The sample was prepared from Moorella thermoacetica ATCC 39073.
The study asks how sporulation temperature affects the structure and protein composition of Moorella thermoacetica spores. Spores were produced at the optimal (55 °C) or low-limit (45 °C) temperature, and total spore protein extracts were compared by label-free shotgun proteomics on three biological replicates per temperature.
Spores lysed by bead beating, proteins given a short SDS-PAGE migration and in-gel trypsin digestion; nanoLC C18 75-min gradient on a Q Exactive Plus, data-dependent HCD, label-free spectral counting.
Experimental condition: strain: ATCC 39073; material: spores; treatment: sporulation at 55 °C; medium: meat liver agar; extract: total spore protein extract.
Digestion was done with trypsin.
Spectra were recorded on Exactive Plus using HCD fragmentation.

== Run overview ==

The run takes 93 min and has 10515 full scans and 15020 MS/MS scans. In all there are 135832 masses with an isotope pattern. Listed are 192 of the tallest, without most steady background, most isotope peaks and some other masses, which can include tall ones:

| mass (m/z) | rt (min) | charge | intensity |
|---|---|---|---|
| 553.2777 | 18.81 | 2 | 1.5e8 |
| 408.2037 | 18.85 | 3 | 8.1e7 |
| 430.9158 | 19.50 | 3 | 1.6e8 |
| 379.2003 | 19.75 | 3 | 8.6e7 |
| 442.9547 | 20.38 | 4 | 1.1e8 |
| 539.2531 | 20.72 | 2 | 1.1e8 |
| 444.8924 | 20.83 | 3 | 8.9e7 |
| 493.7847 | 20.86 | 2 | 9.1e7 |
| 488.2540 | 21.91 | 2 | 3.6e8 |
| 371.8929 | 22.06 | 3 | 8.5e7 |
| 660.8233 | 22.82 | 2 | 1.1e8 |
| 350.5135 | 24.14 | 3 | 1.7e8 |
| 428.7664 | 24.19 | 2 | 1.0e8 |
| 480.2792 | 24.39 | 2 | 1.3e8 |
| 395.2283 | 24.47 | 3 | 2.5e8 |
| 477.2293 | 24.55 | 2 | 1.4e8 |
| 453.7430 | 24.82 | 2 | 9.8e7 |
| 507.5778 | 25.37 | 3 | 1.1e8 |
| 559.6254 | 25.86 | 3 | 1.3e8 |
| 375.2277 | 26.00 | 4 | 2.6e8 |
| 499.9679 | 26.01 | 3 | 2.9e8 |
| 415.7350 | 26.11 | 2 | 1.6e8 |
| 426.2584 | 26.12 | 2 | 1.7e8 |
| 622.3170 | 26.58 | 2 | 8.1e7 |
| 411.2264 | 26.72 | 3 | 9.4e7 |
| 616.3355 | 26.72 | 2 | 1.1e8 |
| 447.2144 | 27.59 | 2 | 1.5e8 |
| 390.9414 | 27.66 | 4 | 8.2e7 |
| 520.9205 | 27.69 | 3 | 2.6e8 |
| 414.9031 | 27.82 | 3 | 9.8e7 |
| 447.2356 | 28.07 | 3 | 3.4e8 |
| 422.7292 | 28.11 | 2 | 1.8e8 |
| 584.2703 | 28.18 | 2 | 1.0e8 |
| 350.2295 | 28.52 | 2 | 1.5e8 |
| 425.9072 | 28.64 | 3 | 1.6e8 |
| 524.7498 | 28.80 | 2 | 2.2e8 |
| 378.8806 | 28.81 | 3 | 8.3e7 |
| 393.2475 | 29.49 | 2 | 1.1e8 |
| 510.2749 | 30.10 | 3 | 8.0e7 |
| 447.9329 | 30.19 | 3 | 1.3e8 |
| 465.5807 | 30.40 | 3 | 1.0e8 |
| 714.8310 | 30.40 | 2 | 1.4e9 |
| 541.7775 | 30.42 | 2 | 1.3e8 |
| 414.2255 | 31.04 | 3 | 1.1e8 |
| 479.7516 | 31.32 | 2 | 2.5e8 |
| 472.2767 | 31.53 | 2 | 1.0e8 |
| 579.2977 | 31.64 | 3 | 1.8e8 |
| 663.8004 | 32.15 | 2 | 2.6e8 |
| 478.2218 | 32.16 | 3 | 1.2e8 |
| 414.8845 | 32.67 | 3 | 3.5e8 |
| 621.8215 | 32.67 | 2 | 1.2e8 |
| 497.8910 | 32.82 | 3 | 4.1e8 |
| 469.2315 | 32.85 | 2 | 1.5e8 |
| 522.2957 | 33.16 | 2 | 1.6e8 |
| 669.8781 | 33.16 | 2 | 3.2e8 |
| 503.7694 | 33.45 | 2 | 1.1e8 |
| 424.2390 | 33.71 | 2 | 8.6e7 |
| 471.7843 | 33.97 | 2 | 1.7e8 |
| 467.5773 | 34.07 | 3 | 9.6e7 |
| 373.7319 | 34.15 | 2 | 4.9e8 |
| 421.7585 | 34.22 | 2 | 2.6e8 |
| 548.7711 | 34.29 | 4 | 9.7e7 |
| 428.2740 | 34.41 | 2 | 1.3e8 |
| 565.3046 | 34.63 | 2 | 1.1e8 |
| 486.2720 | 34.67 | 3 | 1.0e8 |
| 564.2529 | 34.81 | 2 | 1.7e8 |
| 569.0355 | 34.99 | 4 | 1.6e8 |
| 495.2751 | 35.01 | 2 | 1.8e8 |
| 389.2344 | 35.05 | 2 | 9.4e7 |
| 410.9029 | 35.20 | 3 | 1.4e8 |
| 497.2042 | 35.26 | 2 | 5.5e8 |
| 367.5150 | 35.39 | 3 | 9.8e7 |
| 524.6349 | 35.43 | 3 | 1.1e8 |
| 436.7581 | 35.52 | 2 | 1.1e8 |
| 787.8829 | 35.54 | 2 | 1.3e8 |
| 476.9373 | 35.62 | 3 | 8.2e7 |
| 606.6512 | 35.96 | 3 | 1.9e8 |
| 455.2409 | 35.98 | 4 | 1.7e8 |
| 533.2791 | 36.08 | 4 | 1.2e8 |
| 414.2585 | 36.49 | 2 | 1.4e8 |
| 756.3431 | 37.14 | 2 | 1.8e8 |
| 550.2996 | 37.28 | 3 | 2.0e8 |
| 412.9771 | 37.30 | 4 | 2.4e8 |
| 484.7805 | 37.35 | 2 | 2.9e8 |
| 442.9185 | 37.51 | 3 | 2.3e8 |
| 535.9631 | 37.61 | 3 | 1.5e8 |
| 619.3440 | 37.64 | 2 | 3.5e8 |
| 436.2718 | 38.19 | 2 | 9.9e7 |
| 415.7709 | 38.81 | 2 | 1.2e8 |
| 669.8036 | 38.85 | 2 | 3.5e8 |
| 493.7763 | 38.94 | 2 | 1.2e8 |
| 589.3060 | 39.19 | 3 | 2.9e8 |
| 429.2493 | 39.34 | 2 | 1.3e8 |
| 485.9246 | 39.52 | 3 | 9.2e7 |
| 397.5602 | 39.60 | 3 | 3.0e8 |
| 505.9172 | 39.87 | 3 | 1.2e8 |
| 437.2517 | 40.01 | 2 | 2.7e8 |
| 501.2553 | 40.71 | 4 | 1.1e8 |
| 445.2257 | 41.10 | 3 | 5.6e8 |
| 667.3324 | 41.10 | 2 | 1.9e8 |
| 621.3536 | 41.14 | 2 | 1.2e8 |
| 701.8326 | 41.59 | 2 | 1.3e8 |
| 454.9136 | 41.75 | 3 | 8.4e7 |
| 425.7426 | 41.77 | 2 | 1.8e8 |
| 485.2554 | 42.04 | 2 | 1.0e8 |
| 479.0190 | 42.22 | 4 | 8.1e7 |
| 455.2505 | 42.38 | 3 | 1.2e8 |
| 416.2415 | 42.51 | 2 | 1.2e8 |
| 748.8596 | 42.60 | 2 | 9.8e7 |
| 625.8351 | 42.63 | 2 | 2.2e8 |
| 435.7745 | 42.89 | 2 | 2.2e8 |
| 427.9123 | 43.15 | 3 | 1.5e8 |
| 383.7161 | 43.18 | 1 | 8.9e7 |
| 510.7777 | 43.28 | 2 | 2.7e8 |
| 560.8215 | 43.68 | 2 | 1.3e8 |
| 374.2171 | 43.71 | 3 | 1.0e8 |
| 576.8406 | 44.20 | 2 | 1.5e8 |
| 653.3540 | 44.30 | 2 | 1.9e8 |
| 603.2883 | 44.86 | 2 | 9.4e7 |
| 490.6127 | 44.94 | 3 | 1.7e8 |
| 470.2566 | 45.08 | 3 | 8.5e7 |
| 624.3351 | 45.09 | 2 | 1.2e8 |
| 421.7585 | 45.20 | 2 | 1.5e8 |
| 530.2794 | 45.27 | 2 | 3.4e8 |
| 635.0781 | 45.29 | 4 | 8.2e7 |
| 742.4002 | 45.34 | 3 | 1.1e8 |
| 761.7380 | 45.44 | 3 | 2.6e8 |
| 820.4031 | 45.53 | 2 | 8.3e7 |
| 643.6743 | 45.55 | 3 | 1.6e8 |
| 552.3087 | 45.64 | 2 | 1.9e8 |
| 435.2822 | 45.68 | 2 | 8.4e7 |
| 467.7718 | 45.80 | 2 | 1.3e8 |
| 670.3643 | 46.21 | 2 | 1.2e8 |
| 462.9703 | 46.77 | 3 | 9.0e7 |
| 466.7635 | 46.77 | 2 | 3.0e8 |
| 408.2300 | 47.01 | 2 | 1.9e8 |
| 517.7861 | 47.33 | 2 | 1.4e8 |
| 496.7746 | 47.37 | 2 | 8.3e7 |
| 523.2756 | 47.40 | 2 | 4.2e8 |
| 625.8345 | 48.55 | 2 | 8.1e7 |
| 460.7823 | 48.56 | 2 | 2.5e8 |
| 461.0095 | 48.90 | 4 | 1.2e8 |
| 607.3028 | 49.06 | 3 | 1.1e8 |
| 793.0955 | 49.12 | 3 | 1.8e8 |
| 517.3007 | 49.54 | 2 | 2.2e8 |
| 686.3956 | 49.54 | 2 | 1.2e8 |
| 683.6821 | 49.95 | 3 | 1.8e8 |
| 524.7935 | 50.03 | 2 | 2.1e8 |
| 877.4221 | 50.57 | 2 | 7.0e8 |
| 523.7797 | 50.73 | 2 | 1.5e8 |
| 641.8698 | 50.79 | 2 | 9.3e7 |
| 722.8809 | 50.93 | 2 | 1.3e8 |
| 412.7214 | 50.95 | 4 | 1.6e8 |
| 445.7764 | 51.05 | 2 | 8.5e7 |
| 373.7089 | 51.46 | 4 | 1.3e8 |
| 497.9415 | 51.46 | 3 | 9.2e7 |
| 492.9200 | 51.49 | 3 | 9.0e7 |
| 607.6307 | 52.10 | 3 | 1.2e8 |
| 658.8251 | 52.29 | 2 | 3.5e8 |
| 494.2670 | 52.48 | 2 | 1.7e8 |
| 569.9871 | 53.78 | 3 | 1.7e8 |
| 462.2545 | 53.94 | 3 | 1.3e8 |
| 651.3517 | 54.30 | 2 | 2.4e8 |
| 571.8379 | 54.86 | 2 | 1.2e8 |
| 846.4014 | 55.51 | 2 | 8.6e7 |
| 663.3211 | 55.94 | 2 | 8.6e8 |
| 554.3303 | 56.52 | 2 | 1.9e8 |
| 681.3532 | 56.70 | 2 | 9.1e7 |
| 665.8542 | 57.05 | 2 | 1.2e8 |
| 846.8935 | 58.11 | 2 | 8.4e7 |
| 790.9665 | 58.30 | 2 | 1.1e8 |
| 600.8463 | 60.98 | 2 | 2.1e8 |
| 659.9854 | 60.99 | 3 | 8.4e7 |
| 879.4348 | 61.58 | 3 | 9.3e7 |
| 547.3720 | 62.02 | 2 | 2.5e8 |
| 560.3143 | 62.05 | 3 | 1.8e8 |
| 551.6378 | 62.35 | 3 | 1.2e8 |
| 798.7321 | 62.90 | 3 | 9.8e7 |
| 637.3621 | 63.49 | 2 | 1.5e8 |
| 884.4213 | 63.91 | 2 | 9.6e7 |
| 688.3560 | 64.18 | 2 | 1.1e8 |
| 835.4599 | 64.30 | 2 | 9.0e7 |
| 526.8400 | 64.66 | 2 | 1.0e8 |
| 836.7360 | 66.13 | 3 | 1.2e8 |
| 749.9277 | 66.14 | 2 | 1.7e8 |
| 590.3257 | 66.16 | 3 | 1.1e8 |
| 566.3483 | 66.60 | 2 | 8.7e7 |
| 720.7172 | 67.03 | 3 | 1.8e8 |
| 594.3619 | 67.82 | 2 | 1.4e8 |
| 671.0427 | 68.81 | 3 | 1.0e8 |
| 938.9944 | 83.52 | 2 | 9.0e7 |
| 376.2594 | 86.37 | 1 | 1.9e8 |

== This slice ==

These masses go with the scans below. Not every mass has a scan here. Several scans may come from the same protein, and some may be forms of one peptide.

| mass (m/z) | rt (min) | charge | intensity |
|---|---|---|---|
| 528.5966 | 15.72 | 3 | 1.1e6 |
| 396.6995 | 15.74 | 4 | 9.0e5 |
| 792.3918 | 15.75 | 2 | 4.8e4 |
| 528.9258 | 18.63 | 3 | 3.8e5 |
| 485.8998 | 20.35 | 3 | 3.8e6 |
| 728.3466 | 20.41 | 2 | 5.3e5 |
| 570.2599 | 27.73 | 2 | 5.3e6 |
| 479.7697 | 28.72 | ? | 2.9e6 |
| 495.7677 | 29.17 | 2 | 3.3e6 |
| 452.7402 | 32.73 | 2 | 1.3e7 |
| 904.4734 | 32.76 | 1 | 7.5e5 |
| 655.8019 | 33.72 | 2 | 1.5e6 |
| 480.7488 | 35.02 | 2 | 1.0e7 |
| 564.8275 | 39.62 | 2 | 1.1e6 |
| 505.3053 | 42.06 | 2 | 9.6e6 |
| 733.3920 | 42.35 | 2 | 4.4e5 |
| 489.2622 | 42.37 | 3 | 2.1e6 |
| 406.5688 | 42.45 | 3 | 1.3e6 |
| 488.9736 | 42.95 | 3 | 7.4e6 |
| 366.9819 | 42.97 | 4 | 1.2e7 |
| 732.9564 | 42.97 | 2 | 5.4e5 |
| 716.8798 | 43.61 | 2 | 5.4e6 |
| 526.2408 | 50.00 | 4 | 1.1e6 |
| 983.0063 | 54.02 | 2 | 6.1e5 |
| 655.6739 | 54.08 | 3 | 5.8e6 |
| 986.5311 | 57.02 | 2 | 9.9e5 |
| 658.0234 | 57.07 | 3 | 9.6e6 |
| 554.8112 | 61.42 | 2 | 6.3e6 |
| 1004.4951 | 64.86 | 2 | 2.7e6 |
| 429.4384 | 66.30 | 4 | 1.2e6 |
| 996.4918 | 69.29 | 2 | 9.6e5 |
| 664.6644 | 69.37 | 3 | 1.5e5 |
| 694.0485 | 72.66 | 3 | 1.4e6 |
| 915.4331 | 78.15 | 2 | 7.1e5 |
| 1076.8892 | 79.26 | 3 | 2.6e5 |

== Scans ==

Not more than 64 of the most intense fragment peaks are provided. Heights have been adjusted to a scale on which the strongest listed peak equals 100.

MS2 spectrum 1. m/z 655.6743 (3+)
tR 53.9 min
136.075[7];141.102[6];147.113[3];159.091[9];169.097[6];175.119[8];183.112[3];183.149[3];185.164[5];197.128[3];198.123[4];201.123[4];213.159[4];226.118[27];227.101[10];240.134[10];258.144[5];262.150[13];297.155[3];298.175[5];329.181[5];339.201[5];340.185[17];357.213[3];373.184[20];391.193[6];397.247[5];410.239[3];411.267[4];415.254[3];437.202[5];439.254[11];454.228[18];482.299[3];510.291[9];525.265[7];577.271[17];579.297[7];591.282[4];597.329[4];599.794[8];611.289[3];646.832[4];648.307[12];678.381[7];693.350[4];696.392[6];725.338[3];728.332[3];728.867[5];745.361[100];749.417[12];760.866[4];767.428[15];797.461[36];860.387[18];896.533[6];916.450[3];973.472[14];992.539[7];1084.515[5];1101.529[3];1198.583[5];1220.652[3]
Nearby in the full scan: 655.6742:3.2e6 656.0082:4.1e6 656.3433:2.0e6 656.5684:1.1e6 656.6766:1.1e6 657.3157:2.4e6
What each peak is:
* 175.119 = y1
* 262.150 = y2
* 391.193 = y3
* 577.271 = y4
* 648.307 = y5
* 745.361 = y6
* 373.184 = y6²⁺
* 860.387 = y7
* 973.472 = y8
* 1101.529 = y9
* 1198.583 = y10
* 599.794 = y10²⁺
* 258.144 = b2
* 597.329 = b5
* 696.392 = b6
* 767.428 = b7
* 992.539 = b9
* 1220.652 = b11
* 728.332 = y6-NH3
* 591.282 = y10-NH3²⁺
* 240.134 = b2-H2O
* 169.097 = b3-H2O²⁺
* 678.381 = b6-H2O
* 340.185 = b6-NH3²⁺
* 749.417 = b7-H2O
* 185.164 = LV-CO internal
* 198.123 = PQ-CO internal
* 213.159 = LV internal
* 226.118 = PQ internal
* 227.101 = PE internal
* 297.155 = APQ internal
* 339.201 = PQL internal
* 410.239 = APQL internal
* 439.254 = PELV internal
* 454.228 = PQLD internal
* 510.291 = PELVA internal
* 159.091 = Imm-W
Putative IDs:
1) EKPELVAPQLDPAWESR | 0.99

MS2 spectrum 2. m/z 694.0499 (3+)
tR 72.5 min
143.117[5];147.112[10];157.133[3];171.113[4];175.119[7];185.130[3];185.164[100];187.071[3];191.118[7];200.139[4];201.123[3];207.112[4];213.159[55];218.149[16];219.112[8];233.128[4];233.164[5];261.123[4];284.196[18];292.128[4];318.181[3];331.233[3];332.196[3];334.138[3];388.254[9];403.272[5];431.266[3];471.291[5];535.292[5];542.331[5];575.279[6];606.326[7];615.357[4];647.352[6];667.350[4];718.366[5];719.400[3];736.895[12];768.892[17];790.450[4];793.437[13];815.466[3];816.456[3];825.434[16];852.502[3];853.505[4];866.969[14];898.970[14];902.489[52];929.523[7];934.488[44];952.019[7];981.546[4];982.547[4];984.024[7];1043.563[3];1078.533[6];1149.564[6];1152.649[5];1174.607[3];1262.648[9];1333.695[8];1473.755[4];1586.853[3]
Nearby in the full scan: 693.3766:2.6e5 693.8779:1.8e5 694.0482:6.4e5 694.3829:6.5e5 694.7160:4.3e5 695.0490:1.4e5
What each peak is:
* 147.112 = y1
* 218.149 = y2
* 331.233 = y3
* 388.254 = y4
* 535.292 = y5
* 606.326 = y6
* 790.450 = y8
* 647.352 = y12²⁺
* 768.892 = y14²⁺
* 825.434 = y15²⁺
* 898.970 = y16²⁺
* 984.024 = y18²⁺
* 213.159 = b2
* 284.196 = b3
* 431.266 = b4
* 200.139 = y2-H2O
* 201.123 = y2-NH3
* 471.291 = y5-CH4SO
* 542.331 = y6-CH4SO
* 615.357 = y12-CH4SO²⁺
* 736.895 = y14-CH4SO²⁺
* 793.437 = y15-CH4SO²⁺
* 866.969 = y16-CH4SO²⁺
* 952.019 = y18-CH4SO²⁺
* 185.164 = a2
* 403.272 = a4
* 143.117 = VA-CO internal
* 171.113 = VA internal
* 191.118 = AF-CO internal
* 219.112 = AF internal
* 318.181 = VAF internal
* 332.196 = AFI internal
Putative IDs:
1) IVAFINEFRAEALAM(+15.99)GLAK | 0.98
Probably mixed in: EGFVVLPYMNPDLMVAKR, charge 3, m/z 693.70; its peaks: y1 175.119, b2 187.071, b3 334.138, y8 929.523, y9 1043.563, y10 1174.607

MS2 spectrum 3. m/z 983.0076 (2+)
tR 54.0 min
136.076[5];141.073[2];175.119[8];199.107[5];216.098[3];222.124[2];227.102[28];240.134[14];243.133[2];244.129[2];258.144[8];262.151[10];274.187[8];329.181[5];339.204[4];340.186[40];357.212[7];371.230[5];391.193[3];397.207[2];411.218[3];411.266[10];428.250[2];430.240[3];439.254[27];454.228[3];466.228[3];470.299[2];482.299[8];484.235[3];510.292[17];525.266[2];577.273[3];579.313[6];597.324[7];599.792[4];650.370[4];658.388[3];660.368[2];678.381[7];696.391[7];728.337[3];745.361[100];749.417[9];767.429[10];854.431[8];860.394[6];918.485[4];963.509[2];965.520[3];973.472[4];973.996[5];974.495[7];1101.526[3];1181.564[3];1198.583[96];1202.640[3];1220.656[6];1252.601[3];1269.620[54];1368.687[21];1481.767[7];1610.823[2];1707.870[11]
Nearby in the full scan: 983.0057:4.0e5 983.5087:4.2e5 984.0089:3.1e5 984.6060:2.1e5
The same neutral mass as scan 1, at another charge and at about the same time. Recurring here: scan 1's y3, y4, y6, y7, y8, y9, y10 and y10²⁺.
What each peak is:
* 175.119 = y1
* 262.151 = y2
* 391.193 = y3
* 577.273 = y4
* 745.361 = y6
* 860.394 = y7
* 973.472 = y8
* 1101.526 = y9
* 1198.583 = y10
* 599.792 = y10²⁺
* 1269.620 = y11
* 1368.687 = y12
* 1481.767 = y13
* 1610.823 = y14
* 1707.870 = y15
* 854.431 = y15²⁺
* 918.485 = y16²⁺
* 258.144 = b2
* 484.235 = b4
* 597.324 = b5
* 696.391 = b6
* 767.429 = b7
* 1220.656 = b11
* 728.337 = y6-NH3
* 1181.564 = y10-NH3
* 1252.601 = y11-NH3
* 240.134 = b2-H2O
* 466.228 = b4-H2O
* 579.313 = b5-H2O
* 678.381 = b6-H2O
* 749.417 = b7-H2O
* 1202.640 = b11-H2O
* 973.996 = precursor-H2O²⁺
* 974.495 = precursor-NH3²⁺
* 199.107 = PE-CO internal
* 227.102 = PE internal
* 243.133 = EL internal
* 339.204 = PQL internal
* 340.186 = PEL internal
* 397.207 = LDPA internal
* 439.254 = PELV internal
* 454.228 = PQLD internal
* 510.292 = PELVA internal
Putative IDs:
1) EKPELVAPQLDPAWESR | 0.99

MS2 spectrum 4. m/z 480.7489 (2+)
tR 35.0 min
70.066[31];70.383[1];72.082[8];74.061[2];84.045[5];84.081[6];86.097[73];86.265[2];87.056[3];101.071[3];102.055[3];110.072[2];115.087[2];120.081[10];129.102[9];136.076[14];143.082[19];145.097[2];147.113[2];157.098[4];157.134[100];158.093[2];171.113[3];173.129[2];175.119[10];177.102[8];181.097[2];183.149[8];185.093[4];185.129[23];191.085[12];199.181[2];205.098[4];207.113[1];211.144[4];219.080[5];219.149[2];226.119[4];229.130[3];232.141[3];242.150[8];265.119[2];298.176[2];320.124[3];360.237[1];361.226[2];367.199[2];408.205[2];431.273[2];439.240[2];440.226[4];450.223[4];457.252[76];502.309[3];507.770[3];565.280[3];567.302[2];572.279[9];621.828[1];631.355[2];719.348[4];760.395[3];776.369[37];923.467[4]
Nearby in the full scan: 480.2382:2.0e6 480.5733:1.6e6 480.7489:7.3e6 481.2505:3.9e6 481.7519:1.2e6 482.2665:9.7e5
What each peak is:
* 175.119 = y1
* 232.141 = y2
* 457.252 = y4
* 229.130 = y4²⁺
* 572.279 = y5
* 719.348 = y6
* 776.369 = y7
* 185.129 = b2
* 242.150 = b3
* 158.093 = y1-NH3
* 439.240 = y4-H2O
* 440.226 = y4-NH3
* 157.134 = a2
* 171.113 = IG internal
* 177.102 = GF-CO internal
* 205.098 = GF internal
* 226.119 = PQ internal
* 320.124 = GFD internal
* 70.066 = Imm-P
* 84.045 = Imm-Q-NH3
* 86.097 = Imm-L/I
* 101.071 = Imm-Q
* 120.081 = Imm-F
Putative IDs:
1) AIGFDPQGR | 0.99

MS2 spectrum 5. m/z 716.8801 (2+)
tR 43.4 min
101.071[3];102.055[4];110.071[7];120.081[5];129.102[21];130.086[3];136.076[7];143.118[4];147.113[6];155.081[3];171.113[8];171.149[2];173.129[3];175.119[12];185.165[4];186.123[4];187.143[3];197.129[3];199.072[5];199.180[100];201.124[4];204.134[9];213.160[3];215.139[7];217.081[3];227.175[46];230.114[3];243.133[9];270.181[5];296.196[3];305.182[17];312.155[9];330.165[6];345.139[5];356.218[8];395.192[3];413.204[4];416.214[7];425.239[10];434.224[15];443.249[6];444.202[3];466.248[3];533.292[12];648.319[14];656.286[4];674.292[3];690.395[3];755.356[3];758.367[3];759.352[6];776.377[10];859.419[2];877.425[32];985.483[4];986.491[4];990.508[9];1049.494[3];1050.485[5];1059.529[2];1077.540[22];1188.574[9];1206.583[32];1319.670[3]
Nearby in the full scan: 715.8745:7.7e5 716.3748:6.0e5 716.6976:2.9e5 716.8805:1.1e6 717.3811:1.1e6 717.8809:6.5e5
What each peak is:
* 147.113 = y1
* 204.134 = y2
* 305.182 = y3
* 434.224 = y4
* 533.292 = y5
* 648.319 = y6
* 776.377 = y7
* 877.425 = y8
* 990.508 = y9
* 1077.540 = y10
* 1206.583 = y11
* 1319.670 = y12
* 227.175 = b2
* 356.218 = b3
* 443.249 = b4
* 129.102 = y1-H2O
* 130.086 = y1-NH3
* 186.123 = y2-H2O
* 416.214 = y4-H2O
* 758.367 = y7-H2O
* 759.352 = y7-NH3
* 859.419 = y8-H2O
* 1059.529 = y10-H2O
* 1188.574 = y11-H2O
* 425.239 = b4-H2O
* 199.180 = a2
* 173.129 = SL-CO internal
* 187.143 = LT-CO internal
* 197.129 = LT-H2O internal
* 199.072 = ES-H2O internal
* 201.124 = SL internal
* 215.139 = LT internal
* 217.081 = ES internal
* 230.114 = TQ internal
* 243.133 = IE internal
* 312.155 = IES-H2O internal
* 330.165 = IES internal
* 345.139 = TQD internal
* 101.071 = Imm-Q
* 102.055 = Imm-E
Putative IDs:
1) IIESLTQDVETGK | 0.99

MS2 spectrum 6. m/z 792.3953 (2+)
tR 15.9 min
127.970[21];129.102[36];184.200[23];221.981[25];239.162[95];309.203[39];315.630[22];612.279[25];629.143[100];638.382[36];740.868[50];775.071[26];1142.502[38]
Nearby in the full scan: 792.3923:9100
What each peak is:
* 612.279 = y6
* 1142.502 = y11
Putative IDs:
1) KEALNESTVGEGGHR | 0.60

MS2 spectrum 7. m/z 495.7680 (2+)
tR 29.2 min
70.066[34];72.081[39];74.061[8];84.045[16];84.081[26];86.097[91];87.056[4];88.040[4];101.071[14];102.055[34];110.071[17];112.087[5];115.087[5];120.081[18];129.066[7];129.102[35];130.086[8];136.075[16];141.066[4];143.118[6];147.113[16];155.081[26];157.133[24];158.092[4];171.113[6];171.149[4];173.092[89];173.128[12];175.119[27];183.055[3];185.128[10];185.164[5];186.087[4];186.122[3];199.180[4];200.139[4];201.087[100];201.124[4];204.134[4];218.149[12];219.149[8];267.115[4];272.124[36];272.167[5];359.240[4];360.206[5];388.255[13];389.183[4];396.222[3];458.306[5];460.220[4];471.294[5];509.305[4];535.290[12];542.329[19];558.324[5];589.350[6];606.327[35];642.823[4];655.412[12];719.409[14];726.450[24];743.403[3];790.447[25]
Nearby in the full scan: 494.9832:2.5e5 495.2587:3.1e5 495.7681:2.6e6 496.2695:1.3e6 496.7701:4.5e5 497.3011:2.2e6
Against scan 2, this peptide measures about 1089.61 Da lighter. Recurring here: scan 2's y1, y2, y4, y5, y6 and y8.
What each peak is:
* 147.113 = y1
* 218.149 = y2
* 388.255 = y4
* 535.290 = y5
* 606.327 = y6
* 719.409 = y7
* 360.206 = y7²⁺
* 790.447 = y8
* 201.087 = b2
* 272.124 = b3
* 129.102 = y1-H2O
* 130.086 = y1-NH3
* 200.139 = y2-H2O
* 201.124 = y2-NH3
* 471.294 = y5-CH4SO
* 542.329 = y6-CH4SO
* 655.412 = y7-CH4SO
* 726.450 = y8-CH4SO
* 173.092 = a2
* 143.118 = GL-CO internal
* 157.133 = AL-CO internal
* 171.113 = GL internal
* 185.128 = AL internal
* 389.183 = LAM(+15.99)G internal
* 84.045 = Imm-E-H2O
* 84.081 = Imm-K-NH3
* 86.097 = Imm-L/I
* 102.055 = Imm-E
Putative IDs:
1) AEALAM(+15.99)GLAK | 0.99

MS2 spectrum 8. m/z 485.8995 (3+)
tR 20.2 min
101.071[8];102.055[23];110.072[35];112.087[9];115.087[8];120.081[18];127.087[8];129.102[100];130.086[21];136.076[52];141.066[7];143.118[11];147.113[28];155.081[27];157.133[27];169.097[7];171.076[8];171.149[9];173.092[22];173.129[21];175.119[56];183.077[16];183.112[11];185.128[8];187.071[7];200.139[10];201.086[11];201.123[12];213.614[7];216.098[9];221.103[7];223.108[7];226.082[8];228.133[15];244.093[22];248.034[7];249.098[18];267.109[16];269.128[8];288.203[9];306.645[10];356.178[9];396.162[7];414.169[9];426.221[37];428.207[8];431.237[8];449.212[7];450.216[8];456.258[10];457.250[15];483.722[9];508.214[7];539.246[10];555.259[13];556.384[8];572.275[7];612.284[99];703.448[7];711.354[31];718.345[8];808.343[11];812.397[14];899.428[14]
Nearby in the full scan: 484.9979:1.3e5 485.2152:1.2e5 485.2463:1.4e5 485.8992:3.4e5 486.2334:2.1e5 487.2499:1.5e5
What each peak is:
* 175.119 = y1
* 426.221 = y4
* 213.614 = y4²⁺
* 555.259 = y5
* 612.284 = y6
* 306.645 = y6²⁺
* 711.354 = y7
* 356.178 = y7²⁺
* 812.397 = y8
* 899.428 = y9
* 450.216 = y9²⁺
* 201.086 = b2
* 428.207 = b4
* 269.128 = y5-H2O²⁺
* 183.077 = b2-H2O
* 539.246 = b5-H2O
* 102.055 = a1
* 173.092 = a2
* 226.082 = GEG-H2O internal
* 244.093 = GEG internal
* 110.072 = Imm-H
* 112.087 = Imm-R-NH3
Putative IDs:
1) EALNESTVGEGGHR | 0.99

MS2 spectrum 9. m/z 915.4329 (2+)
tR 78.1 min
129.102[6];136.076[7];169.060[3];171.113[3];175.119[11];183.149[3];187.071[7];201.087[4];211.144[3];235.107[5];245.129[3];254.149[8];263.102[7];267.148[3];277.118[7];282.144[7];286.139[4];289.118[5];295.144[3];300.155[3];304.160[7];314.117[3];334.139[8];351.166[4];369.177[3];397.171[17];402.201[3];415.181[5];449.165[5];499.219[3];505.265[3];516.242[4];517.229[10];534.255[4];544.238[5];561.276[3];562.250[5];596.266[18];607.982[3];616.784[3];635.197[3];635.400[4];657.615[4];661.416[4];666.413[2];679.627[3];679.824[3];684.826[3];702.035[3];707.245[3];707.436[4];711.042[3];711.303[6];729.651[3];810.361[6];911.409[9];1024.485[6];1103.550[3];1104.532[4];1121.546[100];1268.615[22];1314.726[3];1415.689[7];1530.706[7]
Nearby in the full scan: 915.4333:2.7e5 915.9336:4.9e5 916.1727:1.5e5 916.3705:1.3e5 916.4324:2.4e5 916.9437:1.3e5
What each peak is:
* 175.119 = y1
* 304.160 = y2
* 596.266 = y4
* 810.361 = y6
* 911.409 = y7
* 1024.485 = y8
* 1121.546 = y9
* 561.276 = y9²⁺
* 1268.615 = y10
* 1415.689 = y11
* 1530.706 = y12
* 187.071 = b2
* 300.155 = b3
* 415.181 = b4
* 562.250 = b5
* 169.060 = b2-H2O
* 282.144 = b3-H2O
* 397.171 = b4-H2O
* 544.238 = b5-H2O
* 534.255 = a5
* 171.113 = GI internal
* 183.149 = PL-CO internal
* 211.144 = PL internal
* 235.107 = DF-CO internal
* 245.129 = FP internal
* 263.102 = DF internal
* 267.148 = FF-CO internal
* 286.139 = GID internal
* 295.144 = FF internal
* 136.076 = Imm-Y
Putative IDs:
1) EGIDFFPLTVDYEER | 0.99

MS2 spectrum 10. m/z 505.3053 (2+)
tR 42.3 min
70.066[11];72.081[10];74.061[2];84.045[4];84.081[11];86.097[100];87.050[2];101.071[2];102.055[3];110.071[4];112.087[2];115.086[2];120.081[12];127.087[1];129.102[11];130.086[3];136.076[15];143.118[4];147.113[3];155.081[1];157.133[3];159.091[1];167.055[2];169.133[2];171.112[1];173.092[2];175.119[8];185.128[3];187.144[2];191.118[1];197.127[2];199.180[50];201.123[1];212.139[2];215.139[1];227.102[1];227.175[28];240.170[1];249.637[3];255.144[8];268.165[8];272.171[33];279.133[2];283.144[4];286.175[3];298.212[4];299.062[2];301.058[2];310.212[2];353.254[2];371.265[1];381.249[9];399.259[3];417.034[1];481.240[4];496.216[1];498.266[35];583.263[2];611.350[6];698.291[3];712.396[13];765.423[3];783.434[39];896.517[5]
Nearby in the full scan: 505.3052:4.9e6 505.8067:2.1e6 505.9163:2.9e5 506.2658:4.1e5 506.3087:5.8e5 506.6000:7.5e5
What each peak is:
* 175.119 = y1
* 272.171 = y2
* 498.266 = y4
* 249.637 = y4²⁺
* 611.350 = y5
* 712.396 = y6
* 783.434 = y7
* 896.517 = y8
* 227.175 = b2
* 298.212 = b3
* 399.259 = b4
* 255.144 = y2-NH3
* 481.240 = y4-NH3
* 765.423 = y7-H2O
* 381.249 = b4-H2O
* 199.180 = a2
* 371.265 = a4
* 155.081 = AT-H2O internal
* 157.133 = LA-CO internal
* 173.092 = AT internal
* 185.128 = LA internal
* 187.144 = TI-CO internal
* 197.127 = TI-H2O internal
* 215.139 = TI internal
* 227.102 = PE internal
* 268.165 = LAT-H2O internal
* 286.175 = LAT internal
* 70.066 = Imm-P
* 74.061 = Imm-T
* 84.045 = Imm-E-H2O
* 86.097 = Imm-L/I
* 102.055 = Imm-E
* 112.087 = Imm-R-NH3
Putative IDs:
1) ILATIPEPR | 0.99

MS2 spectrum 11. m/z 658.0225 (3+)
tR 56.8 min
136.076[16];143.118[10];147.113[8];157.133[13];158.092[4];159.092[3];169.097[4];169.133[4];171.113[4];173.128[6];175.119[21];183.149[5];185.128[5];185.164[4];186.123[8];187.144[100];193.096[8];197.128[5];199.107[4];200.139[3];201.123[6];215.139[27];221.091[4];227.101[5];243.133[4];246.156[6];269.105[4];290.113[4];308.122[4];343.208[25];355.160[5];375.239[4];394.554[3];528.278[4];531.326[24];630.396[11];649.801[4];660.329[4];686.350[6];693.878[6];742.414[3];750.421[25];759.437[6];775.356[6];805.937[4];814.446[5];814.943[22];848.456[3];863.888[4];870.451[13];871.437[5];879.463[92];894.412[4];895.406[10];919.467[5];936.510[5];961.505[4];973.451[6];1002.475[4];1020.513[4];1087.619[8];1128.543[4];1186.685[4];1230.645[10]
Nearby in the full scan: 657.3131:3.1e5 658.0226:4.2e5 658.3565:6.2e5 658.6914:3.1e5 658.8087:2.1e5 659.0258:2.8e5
What each peak is:
* 175.119 = y1
* 375.239 = y3
* 531.326 = y5
* 630.396 = y6
* 759.437 = y7
* 919.467 = y8
* 1020.513 = y9
* 1230.645 = y11
* 693.878 = y12²⁺
* 750.421 = y13²⁺
* 814.943 = y14²⁺
* 879.463 = y15²⁺
* 215.139 = b2
* 742.414 = b6
* 158.092 = y1-NH3
* 805.937 = y14-H2O²⁺
* 870.451 = y15-H2O²⁺
* 197.128 = b2-H2O
* 187.144 = a2
* 173.128 = LS-CO internal
* 201.123 = LS internal
* 243.133 = LE internal
* 528.278 = EEIR internal
Putative IDs:
1) TLEEIRPITC(+57.02)EVGVLSR | 0.99

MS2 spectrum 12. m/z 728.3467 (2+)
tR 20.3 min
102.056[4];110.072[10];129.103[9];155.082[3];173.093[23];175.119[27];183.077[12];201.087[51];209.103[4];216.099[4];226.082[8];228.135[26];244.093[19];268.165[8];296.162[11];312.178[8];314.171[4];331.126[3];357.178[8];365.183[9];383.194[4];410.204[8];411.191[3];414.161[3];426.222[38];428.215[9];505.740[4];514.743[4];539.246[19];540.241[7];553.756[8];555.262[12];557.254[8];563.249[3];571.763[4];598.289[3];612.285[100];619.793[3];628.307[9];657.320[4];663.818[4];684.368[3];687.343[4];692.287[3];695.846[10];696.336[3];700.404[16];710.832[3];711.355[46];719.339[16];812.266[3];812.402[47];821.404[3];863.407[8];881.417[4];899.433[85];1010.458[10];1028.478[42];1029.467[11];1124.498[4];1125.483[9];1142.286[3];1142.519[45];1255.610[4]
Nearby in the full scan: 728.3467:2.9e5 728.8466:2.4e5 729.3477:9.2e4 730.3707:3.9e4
The same neutral mass as scan 8, in a different charge state and at about the same time. Recurring here: that scan's b4, y1, y4, y5, y6, y7, y8 and y9.
What each peak is:
* 175.119 = y1
* 312.178 = y2
* 426.222 = y4
* 555.262 = y5
* 612.285 = y6
* 711.355 = y7
* 812.402 = y8
* 899.433 = y9
* 1028.478 = y10
* 514.743 = y10²⁺
* 1142.519 = y11
* 571.763 = y11²⁺
* 1255.610 = y12
* 628.307 = y12²⁺
* 663.818 = y13²⁺
* 201.087 = b2
* 314.171 = b3
* 428.215 = b4
* 557.254 = b5
* 881.417 = y9-H2O
* 1010.458 = y10-H2O
* 505.740 = y10-H2O²⁺
* 563.249 = y11-NH3²⁺
* 619.793 = y12-NH3²⁺
* 183.077 = b2-H2O
* 296.162 = b3-H2O
* 410.204 = b4-H2O
* 411.191 = b4-NH3
* 539.246 = b5-H2O
* 102.056 = a1
* 173.093 = a2
* 719.339 = precursor-H2O²⁺
* 216.099 = NE-CO internal
* 226.082 = NE-H2O internal
* 228.135 = LN internal
* 244.093 = NE internal
* 331.126 = NES internal
* 357.178 = LNE internal
* 110.072 = Imm-H
Putative IDs:
1) EALNESTVGEGGHR | 0.99

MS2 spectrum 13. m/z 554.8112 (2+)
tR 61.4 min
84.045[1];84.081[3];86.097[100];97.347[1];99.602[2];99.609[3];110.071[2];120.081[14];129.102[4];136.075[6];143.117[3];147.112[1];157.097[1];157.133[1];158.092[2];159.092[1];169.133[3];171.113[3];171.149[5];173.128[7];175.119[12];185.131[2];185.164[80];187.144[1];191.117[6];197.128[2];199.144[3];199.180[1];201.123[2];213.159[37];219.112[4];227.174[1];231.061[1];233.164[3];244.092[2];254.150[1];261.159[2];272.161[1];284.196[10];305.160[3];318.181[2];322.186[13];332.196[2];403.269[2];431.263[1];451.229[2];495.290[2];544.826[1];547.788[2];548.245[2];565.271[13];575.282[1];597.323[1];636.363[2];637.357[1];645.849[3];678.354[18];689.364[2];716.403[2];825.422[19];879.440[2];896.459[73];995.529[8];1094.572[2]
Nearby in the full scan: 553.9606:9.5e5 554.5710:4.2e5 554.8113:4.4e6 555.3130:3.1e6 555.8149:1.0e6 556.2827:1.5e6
Relative to scan 2, this peptide measures about 971.52 Da lighter. Recurring here: that scan's b2, b3 and b4.
What each peak is:
* 175.119 = y1
* 322.186 = y2
* 451.229 = y3
* 565.271 = y4
* 678.354 = y5
* 825.422 = y6
* 896.459 = y7
* 995.529 = y8
* 213.159 = b2
* 284.196 = b3
* 431.263 = b4
* 158.092 = y1-NH3
* 305.160 = y2-NH3
* 548.245 = y4-NH3
* 879.440 = y7-NH3
* 185.164 = a2
* 403.269 = a4
* 143.117 = VA-CO internal
* 171.113 = VA internal
* 191.117 = AF-CO internal
* 219.112 = AF internal
* 233.164 = FI-CO internal
* 244.092 = NE internal
* 261.159 = FI internal
* 318.181 = VAF internal
* 332.196 = AFI internal
* 84.045 = Imm-E-H2O
* 86.097 = Imm-L/I
* 120.081 = Imm-F
Putative IDs:
1) IVAFINEFR | 0.99

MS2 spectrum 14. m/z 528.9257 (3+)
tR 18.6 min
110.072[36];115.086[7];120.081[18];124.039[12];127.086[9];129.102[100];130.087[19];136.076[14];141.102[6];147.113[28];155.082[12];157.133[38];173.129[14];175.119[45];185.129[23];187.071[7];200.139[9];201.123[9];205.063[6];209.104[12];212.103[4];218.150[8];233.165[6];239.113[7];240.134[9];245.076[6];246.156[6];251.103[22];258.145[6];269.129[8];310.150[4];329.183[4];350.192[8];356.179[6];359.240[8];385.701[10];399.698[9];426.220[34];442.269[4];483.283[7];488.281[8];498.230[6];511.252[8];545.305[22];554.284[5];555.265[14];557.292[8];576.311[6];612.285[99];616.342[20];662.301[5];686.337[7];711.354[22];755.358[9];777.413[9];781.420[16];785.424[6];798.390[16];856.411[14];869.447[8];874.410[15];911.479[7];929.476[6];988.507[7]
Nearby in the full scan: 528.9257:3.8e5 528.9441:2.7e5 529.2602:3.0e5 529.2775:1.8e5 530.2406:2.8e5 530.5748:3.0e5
Compared with scan 12, the neutral mass is about 129.08 Da heavier. The peaks in common include scan 12's y1, y4, y5, y6 and y7. Shifted by that mass: scan 12's b4 to 557.292 (b5 here), b5 to 686.337 (b6 here).
What each peak is:
* 175.119 = y1
* 426.220 = y4
* 555.265 = y5
* 612.285 = y6
* 711.354 = y7
* 356.179 = y7²⁺
* 258.145 = b2
* 329.183 = b3
* 442.269 = b4
* 557.292 = b5
* 686.337 = b6
* 874.410 = b8
* 269.129 = y5-H2O²⁺
* 240.134 = b2-H2O
* 755.358 = b7-H2O
* 856.411 = b8-H2O
* 110.072 = Imm-H
Putative IDs:
1) KEALN(+0.98)ESTVGEGGHR | 0.98

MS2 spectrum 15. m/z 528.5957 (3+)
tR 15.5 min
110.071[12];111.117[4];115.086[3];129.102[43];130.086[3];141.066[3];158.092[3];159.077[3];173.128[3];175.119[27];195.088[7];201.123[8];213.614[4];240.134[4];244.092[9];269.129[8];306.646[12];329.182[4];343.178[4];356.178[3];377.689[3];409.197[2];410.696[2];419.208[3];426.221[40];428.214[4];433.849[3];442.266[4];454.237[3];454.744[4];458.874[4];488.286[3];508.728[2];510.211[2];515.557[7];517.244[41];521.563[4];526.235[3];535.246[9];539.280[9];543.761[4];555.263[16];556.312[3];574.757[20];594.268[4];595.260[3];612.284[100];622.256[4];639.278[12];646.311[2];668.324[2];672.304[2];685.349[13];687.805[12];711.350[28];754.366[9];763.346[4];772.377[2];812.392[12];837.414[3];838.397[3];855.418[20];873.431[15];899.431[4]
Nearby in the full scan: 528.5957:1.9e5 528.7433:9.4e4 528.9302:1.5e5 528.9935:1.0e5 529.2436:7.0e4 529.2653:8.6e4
Compared with scan 14, the neutral mass is about 0.99 Da lighter. The peaks in common include that scan's b3, b4, y1, y4, y5, y6, y7 and y7²⁺. Moved by the same mass: that scan's b5 to 556.312, b6 to 685.349, b8 to 873.431.
What each peak is:
* 175.119 = y1
* 426.221 = y4
* 213.614 = y4²⁺
* 555.263 = y5
* 612.284 = y6
* 306.646 = y6²⁺
* 711.350 = y7
* 356.178 = y7²⁺
* 812.392 = y8
* 899.431 = y9
* 419.208 = y12³⁺
* 329.182 = b3
* 442.266 = b4
* 556.312 = b5
* 685.349 = b6
* 343.178 = b6²⁺
* 772.377 = b7
* 873.431 = b8
* 158.092 = y1-NH3
* 409.197 = y4-NH3
* 269.129 = y5-H2O²⁺
* 594.268 = y6-H2O
* 595.260 = y6-NH3
* 240.134 = b2-H2O
* 539.280 = b5-NH3
* 668.324 = b6-NH3
* 754.366 = b7-H2O
* 377.689 = b7-H2O²⁺
* 855.418 = b8-H2O
* 428.214 = b8-H2O²⁺
* 173.128 = TV-CO internal
* 195.088 = GH internal
* 201.123 = TV internal
* 244.092 = NE internal
* 110.071 = Imm-H
Putative IDs:
1) KEALNESTVGEGGHR | 0.99

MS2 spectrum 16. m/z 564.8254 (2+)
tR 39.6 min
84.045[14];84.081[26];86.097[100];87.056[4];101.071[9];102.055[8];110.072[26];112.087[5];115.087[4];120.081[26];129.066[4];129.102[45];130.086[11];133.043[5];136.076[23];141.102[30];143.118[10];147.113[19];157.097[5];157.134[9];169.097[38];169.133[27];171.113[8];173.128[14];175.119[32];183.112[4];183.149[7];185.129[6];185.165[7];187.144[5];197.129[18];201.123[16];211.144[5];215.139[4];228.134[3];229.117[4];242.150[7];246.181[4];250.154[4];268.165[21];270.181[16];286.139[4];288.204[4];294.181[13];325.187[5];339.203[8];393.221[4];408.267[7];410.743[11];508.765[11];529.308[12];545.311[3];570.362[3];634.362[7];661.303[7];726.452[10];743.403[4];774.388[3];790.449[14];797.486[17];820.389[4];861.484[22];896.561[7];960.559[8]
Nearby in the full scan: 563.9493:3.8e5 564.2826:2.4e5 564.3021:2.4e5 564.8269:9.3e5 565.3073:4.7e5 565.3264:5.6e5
What each peak is:
* 147.113 = y1
* 246.181 = y2
* 634.362 = y6
* 790.449 = y8
* 861.484 = y9
* 960.559 = y10
* 529.308 = y11²⁺
* 169.097 = b2
* 268.165 = b3
* 339.203 = b4
* 129.102 = y1-H2O
* 130.086 = y1-NH3
* 570.362 = y6-CH4SO
* 726.452 = y8-CH4SO
* 797.486 = y9-CH4SO
* 896.561 = y10-CH4SO
* 250.154 = b3-H2O
* 141.102 = a2
* 228.134 = VAG internal
* 270.181 = GLV internal
* 325.187 = PVAG internal
* 84.081 = Imm-K-NH3
* 86.097 = Imm-L/I
Putative IDs:
1) APVAGVAM(+15.99)GLVK | 0.99

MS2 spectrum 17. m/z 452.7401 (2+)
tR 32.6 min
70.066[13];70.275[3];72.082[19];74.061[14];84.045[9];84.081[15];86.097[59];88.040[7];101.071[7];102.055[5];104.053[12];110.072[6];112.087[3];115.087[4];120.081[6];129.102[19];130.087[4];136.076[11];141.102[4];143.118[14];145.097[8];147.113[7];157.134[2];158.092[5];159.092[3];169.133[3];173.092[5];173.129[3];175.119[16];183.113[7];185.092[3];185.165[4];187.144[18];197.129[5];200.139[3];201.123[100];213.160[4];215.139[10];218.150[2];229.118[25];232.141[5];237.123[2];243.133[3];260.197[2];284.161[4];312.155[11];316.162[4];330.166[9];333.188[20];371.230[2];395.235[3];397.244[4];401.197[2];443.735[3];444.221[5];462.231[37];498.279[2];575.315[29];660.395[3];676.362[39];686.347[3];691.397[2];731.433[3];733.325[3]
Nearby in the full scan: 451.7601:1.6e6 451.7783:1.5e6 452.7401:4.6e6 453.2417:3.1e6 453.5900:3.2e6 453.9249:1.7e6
What each peak is:
* 175.119 = y1
* 232.141 = y2
* 333.188 = y3
* 462.231 = y4
* 575.315 = y5
* 676.362 = y6
* 229.118 = b2
* 330.166 = b3
* 158.092 = y1-NH3
* 316.162 = y3-NH3
* 444.221 = y4-H2O
* 312.155 = b3-H2O
* 88.040 = a1
* 201.123 = a2
* 443.735 = precursor-H2O²⁺
* 187.144 = LT-CO internal
* 197.129 = LT-H2O internal
* 215.139 = LT internal
* 243.133 = LE internal
* 74.061 = Imm-T
* 84.045 = Imm-E-H2O
* 86.097 = Imm-L/I
* 102.055 = Imm-E
* 112.087 = Imm-R-NH3
Putative IDs:
1) DLTLETGR | 0.99

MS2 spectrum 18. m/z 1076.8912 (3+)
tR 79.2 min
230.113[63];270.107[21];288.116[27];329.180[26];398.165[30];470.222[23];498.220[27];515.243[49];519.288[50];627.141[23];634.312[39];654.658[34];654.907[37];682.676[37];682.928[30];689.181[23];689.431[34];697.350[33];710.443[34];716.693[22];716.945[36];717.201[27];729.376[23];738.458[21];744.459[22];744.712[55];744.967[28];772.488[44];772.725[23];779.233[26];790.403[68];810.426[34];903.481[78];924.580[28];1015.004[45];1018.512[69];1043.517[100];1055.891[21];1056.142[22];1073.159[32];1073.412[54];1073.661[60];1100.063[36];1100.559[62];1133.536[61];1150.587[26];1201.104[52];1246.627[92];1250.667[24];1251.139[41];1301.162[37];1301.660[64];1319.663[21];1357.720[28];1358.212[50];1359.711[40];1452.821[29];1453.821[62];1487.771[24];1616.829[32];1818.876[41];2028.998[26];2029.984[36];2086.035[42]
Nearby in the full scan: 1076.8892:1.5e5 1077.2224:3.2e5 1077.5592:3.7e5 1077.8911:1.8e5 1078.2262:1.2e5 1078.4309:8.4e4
What each peak is:
* 519.288 = y4
* 634.312 = y5
* 790.403 = y7
* 903.481 = y8
* 1018.512 = y9
* 1133.536 = y10
* 1246.627 = y11
* 1359.711 = y12
* 1487.771 = y13
* 1616.829 = y14
* 1818.876 = y16
* 2028.998 = y18
* 1015.004 = y18²⁺
* 2086.035 = y19
* 1043.517 = y19²⁺
* 1100.063 = y20²⁺
* 1150.587 = y21²⁺
* 1201.104 = y22²⁺
* 1301.162 = y24²⁺
* 1357.720 = y25²⁺
* 288.116 = b3
* 515.243 = b5
* 729.376 = b7
* 270.107 = b3-H2O
* 398.165 = b4-H2O
* 498.220 = b5-NH3
* 810.426 = b8-H2O
* 230.113 = TQ internal
* 329.180 = TQV internal
* 1100.559 = y20²⁺ 13C
* 1301.660 = y24²⁺ 13C
* 1358.212 = y25²⁺ 13C
* 2029.984 = y18 13C
Putative IDs:
1) GETQVLTVTTLGPISDEQILDDLGVDESKR | 0.99

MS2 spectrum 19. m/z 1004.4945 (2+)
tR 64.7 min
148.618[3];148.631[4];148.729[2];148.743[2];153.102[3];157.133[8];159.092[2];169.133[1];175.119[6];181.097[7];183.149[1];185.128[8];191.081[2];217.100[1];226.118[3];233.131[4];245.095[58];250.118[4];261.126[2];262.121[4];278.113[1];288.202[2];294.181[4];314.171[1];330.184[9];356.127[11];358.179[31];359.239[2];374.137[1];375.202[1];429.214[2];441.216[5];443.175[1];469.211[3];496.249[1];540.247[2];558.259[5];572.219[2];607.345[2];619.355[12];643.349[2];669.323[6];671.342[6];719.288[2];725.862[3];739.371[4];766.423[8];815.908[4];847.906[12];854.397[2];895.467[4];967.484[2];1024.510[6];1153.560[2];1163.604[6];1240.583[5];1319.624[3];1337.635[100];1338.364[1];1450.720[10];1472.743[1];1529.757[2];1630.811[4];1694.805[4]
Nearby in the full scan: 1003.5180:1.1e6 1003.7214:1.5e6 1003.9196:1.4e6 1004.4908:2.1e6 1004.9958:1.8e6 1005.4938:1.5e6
What each peak is:
* 175.119 = y1
* 288.202 = y2
* 359.239 = y3
* 619.355 = y5
* 766.423 = y6
* 895.467 = y7
* 1024.510 = y8
* 1153.560 = y9
* 1240.583 = y10
* 1337.635 = y11
* 669.323 = y11²⁺
* 1450.720 = y12
* 725.862 = y12²⁺
* 1694.805 = y14
* 847.906 = y14²⁺
* 185.128 = b2
* 314.171 = b3
* 558.259 = b5
* 671.342 = b6
* 1319.624 = y11-H2O
* 1630.811 = y14-CH4SO
* 815.908 = y14-CH4SO²⁺
* 540.247 = b5-H2O
* 607.345 = b6-CH4SO
* 157.133 = a2
* 643.349 = a6
* 217.100 = PM(+15.99)-CO internal
* 233.131 = M(+15.99)I-CO internal
* 245.095 = PM(+15.99) internal
* 261.126 = M(+15.99)I internal
* 356.127 = EPM(+15.99)-H2O internal
* 358.179 = PM(+15.99)I internal
* 374.137 = EPM(+15.99) internal
* 443.175 = PSEE internal
* 572.219 = PSEEE internal
* 719.288 = PSEEEF internal
Putative IDs:
1) ALEPM(+15.99)IPSEEEFPYAIR | 0.99

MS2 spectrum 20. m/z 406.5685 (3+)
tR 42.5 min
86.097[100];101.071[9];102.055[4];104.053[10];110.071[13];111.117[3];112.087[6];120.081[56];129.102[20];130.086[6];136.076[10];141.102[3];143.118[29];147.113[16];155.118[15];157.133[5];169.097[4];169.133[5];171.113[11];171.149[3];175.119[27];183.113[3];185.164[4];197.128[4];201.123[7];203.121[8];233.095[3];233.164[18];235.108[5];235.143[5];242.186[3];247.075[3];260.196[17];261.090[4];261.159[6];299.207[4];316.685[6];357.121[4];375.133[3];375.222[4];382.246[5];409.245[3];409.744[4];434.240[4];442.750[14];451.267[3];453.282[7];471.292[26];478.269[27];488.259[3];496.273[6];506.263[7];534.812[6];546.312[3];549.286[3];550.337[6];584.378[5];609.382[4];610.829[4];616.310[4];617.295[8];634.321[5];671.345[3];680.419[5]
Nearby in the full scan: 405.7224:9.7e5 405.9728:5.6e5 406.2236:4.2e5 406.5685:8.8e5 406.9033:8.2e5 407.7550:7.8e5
What each peak is:
* 147.113 = y1
* 260.196 = y2
* 375.222 = y3
* 506.263 = y4
* 634.321 = y5
* 299.207 = b3
* 471.292 = b5
* 584.378 = b6
* 129.102 = y1-H2O
* 130.086 = y1-NH3
* 242.186 = y2-H2O
* 616.310 = y5-H2O
* 617.295 = y5-NH3
* 169.097 = b2-NH3
* 141.102 = b3-H2O²⁺
* 382.246 = b4-H2O
* 453.282 = b5-H2O
* 375.133 = QMD internal
* 86.097 = Imm-L/I
* 101.071 = Imm-Q
* 104.053 = Imm-M
Putative IDs:
1) KGITALQMDIK | 0.99

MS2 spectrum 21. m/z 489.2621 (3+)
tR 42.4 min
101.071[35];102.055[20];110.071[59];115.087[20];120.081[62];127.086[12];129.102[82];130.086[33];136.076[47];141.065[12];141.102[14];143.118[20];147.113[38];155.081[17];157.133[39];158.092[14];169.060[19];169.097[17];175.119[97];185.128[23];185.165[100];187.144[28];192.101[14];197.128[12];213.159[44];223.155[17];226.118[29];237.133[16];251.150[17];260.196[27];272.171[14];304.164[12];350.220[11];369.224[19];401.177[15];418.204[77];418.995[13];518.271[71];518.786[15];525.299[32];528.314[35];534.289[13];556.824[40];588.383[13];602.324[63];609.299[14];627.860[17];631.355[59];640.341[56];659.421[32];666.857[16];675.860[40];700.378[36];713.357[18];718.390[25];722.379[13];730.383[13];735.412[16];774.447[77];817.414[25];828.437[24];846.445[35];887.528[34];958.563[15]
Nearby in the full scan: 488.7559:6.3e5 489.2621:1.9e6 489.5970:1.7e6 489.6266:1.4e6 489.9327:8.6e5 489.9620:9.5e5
What each peak is:
* 175.119 = y1
* 304.164 = y2
* 418.204 = y3
* 602.324 = y5
* 730.383 = y6
* 817.414 = y7
* 534.289 = y9²⁺
* 158.092 = y1-NH3
* 401.177 = y3-NH3
* 713.357 = y6-NH3
* 169.060 = b2-H2O
* 518.271 = b5-H2O
* 631.355 = b6-H2O
* 718.390 = b7-H2O
* 846.445 = b8-H2O
* 102.055 = a1
* 350.220 = LVH internal
* 101.071 = Imm-Q
* 110.071 = Imm-H
Putative IDs:
1) EGLVHISQLANER | 0.99
Probably mixed in: LVAAGPALDAATLKR, charge 3, m/z 489.63; its peaks: b2 213.159, y5 588.383, y6 659.421, y7 774.447, y8 887.528, y9 958.563

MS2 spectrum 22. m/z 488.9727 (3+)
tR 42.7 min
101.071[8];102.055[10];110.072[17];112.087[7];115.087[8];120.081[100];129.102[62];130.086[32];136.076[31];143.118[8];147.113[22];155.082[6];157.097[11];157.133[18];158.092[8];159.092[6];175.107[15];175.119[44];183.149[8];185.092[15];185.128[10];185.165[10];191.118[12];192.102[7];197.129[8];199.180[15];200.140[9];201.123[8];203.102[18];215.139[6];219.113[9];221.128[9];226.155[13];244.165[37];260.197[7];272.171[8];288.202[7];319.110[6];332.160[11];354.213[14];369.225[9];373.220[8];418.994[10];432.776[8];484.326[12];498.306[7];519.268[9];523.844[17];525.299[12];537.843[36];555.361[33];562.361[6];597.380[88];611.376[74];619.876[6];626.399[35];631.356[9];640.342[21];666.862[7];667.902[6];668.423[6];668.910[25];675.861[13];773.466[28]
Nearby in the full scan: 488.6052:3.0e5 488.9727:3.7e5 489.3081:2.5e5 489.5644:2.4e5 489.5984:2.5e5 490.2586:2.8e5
What each peak is:
* 147.113 = y1
* 244.165 = y2
* 562.361 = y9²⁺
* 619.876 = y10²⁺
* 498.306 = b4
* 432.776 = b7²⁺
* 537.843 = b9²⁺
* 611.376 = b10²⁺
* 129.102 = y1-H2O
* 130.086 = y1-NH3
* 226.155 = y2-H2O
* 667.902 = y11-NH3²⁺
* 199.180 = a2
* 112.087 = Imm-R-NH3
* 120.081 = Imm-F
Putative IDs:
1) LIDRPIRPLFPK | 0.99

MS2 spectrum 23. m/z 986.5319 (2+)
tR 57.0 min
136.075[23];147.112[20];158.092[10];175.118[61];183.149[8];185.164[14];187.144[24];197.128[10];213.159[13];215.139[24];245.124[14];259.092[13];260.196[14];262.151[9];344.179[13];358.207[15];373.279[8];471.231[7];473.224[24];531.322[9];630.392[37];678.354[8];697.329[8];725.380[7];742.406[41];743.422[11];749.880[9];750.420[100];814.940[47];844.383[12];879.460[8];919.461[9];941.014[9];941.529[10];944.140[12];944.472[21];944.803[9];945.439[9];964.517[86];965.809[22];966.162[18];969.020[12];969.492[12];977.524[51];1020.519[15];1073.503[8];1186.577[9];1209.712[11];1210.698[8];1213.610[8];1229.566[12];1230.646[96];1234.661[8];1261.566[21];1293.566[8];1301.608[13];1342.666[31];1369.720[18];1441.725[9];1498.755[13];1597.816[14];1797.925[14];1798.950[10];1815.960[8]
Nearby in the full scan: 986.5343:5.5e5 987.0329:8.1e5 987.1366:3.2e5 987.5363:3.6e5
The same neutral mass as scan 11, at another charge and at about the same time. Recurring here: that scan's y5, y6, y8, y9, y11, y13²⁺, y14²⁺ and y15²⁺.
What each peak is:
* 175.118 = y1
* 262.151 = y2
* 531.322 = y5
* 630.392 = y6
* 919.461 = y8
* 1020.519 = y9
* 1230.646 = y11
* 750.420 = y13²⁺
* 814.940 = y14²⁺
* 879.460 = y15²⁺
* 215.139 = b2
* 344.179 = b3
* 473.224 = b4
* 742.406 = b6
* 1213.610 = b10
* 1342.666 = b11
* 1441.725 = b12
* 1498.755 = b13
* 749.880 = b13²⁺
* 1597.816 = b14
* 1797.925 = b16
* 158.092 = y1-NH3
* 245.124 = y2-NH3
* 358.207 = y3-NH3
* 1369.720 = y12-NH3
* 197.128 = b2-H2O
* 725.380 = b6-NH3
* 187.144 = a2
* 977.524 = precursor-H2O²⁺
* 185.164 = VL-CO internal
* 213.159 = VL internal
* 259.092 = EE internal
Putative IDs:
1) TLEEIRPITC(+57.02)EVGVLSR | 0.99

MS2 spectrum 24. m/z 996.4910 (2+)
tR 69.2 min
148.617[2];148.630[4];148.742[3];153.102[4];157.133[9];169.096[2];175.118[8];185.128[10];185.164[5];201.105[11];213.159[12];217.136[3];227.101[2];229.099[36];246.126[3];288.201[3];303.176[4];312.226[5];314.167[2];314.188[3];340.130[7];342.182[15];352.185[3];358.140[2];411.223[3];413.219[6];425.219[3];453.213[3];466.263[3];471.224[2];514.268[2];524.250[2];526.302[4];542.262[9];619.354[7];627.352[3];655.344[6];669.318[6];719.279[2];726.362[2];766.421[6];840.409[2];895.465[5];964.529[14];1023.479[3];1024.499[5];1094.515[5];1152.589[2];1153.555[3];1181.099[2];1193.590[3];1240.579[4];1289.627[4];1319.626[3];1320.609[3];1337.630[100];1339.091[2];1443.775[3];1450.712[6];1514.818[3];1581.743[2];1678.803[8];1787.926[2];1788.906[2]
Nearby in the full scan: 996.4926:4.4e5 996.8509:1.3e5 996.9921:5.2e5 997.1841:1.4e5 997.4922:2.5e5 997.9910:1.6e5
Relative to scan 19, the neutral mass is about 16.01 Da lighter. Shared peaks include that scan's y6, y7, y8, y9, y10, y11, y11²⁺ and y12. Shifted by that mass: scan 19's b5 to 542.262, b6 to 655.344, y14 to 1678.803.
What each peak is:
* 175.118 = y1
* 288.201 = y2
* 619.354 = y5
* 766.421 = y6
* 895.465 = y7
* 1024.499 = y8
* 1153.555 = y9
* 1240.579 = y10
* 1337.630 = y11
* 669.318 = y11²⁺
* 1450.712 = y12
* 1581.743 = y13
* 1678.803 = y14
* 185.128 = b2
* 314.167 = b3
* 411.223 = b4
* 542.262 = b5
* 655.344 = b6
* 1319.626 = y11-H2O
* 1320.609 = y11-NH3
* 524.250 = b5-H2O
* 157.133 = a2
* 514.268 = a5
* 627.352 = a6
* 201.105 = PM-CO internal
* 227.101 = EP internal
* 229.099 = PM internal
* 340.130 = EPM-H2O internal
* 342.182 = PMI internal
* 358.140 = EPM internal
* 471.224 = LEPM internal
* 719.279 = PSEEEF internal
Putative IDs:
1) ALEPMIPSEEEFPYAIR | 0.99

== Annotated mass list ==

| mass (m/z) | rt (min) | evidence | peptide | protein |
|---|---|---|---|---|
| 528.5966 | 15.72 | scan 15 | KEALNESTVGEGGHR | pnp |
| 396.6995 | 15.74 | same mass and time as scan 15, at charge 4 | KEALNESTVGEGGHR | pnp |
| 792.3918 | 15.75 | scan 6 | KEALNESTVGEGGHR (uncertain) | pnp, if the peptide is right |
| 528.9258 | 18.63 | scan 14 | KEALN(+0.98)ESTVGEGGHR | pnp |
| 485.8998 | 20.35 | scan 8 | EALNESTVGEGGHR | pnp |
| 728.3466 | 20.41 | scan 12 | EALNESTVGEGGHR | pnp |
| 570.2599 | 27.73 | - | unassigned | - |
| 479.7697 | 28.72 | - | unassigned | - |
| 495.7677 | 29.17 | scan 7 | AEALAM(+15.99)GLAK | pnp |
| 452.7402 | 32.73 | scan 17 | DLTLETGR | pnp |
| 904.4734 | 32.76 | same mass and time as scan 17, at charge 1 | DLTLETGR | pnp |
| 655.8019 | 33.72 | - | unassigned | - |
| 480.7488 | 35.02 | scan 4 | AIGFDPQGR | pnp |
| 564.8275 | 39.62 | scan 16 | APVAGVAM(+15.99)GLVK | pnp |
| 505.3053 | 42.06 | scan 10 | ILATIPEPR | pnp |
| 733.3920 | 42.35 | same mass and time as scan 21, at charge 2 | EGLVHISQLANER | pnp |
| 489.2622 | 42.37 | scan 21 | EGLVHISQLANER | pnp |
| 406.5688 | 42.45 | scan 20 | KGITALQMDIK | pnp |
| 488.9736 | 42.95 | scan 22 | LIDRPIRPLFPK | pnp |
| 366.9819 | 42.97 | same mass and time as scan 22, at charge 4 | LIDRPIRPLFPK | pnp |
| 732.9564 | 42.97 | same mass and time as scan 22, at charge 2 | LIDRPIRPLFPK | pnp |
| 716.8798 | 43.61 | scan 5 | IIESLTQDVETGK | pnp |
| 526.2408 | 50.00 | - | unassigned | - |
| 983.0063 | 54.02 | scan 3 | EKPELVAPQLDPAWESR | pnp |
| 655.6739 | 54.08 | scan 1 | EKPELVAPQLDPAWESR | pnp |
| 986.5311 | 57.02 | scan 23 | TLEEIRPITC(+57.02)EVGVLSR | pnp |
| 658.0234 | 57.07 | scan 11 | TLEEIRPITC(+57.02)EVGVLSR | pnp |
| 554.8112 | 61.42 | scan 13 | IVAFINEFR | pnp |
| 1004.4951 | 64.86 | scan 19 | ALEPM(+15.99)IPSEEEFPYAIR | pnp |
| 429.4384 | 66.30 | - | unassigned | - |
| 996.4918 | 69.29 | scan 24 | ALEPMIPSEEEFPYAIR | pnp |
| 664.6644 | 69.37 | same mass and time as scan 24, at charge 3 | ALEPMIPSEEEFPYAIR | pnp |
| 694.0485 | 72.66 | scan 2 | IVAFINEFRAEALAM(+15.99)GLAK | pnp |
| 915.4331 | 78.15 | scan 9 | EGIDFFPLTVDYEER | pnp |
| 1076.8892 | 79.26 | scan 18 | GETQVLTVTTLGPISDEQILDDLGVDESKR | pnp |

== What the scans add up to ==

- Scans 1, 2, 3, 4, 5, 7, 8, 9, 10, 11, 12, 13, 14, 15, 16, 17, 18, 19, 20, 21, 22, 23 and 24: 18 peptides of Polyribonucleotide nucleotidyltransferase (pnp, Q2RJL9). These scans cover residues 15-22, 52-66, 94-105, 215-250, 336-352, 362-391, 426-442, 475-486, 516-526, 553-561, 627-639, 668-680, 698-706 and 712-726 of its 747 residues. Scan 6 may belong here too.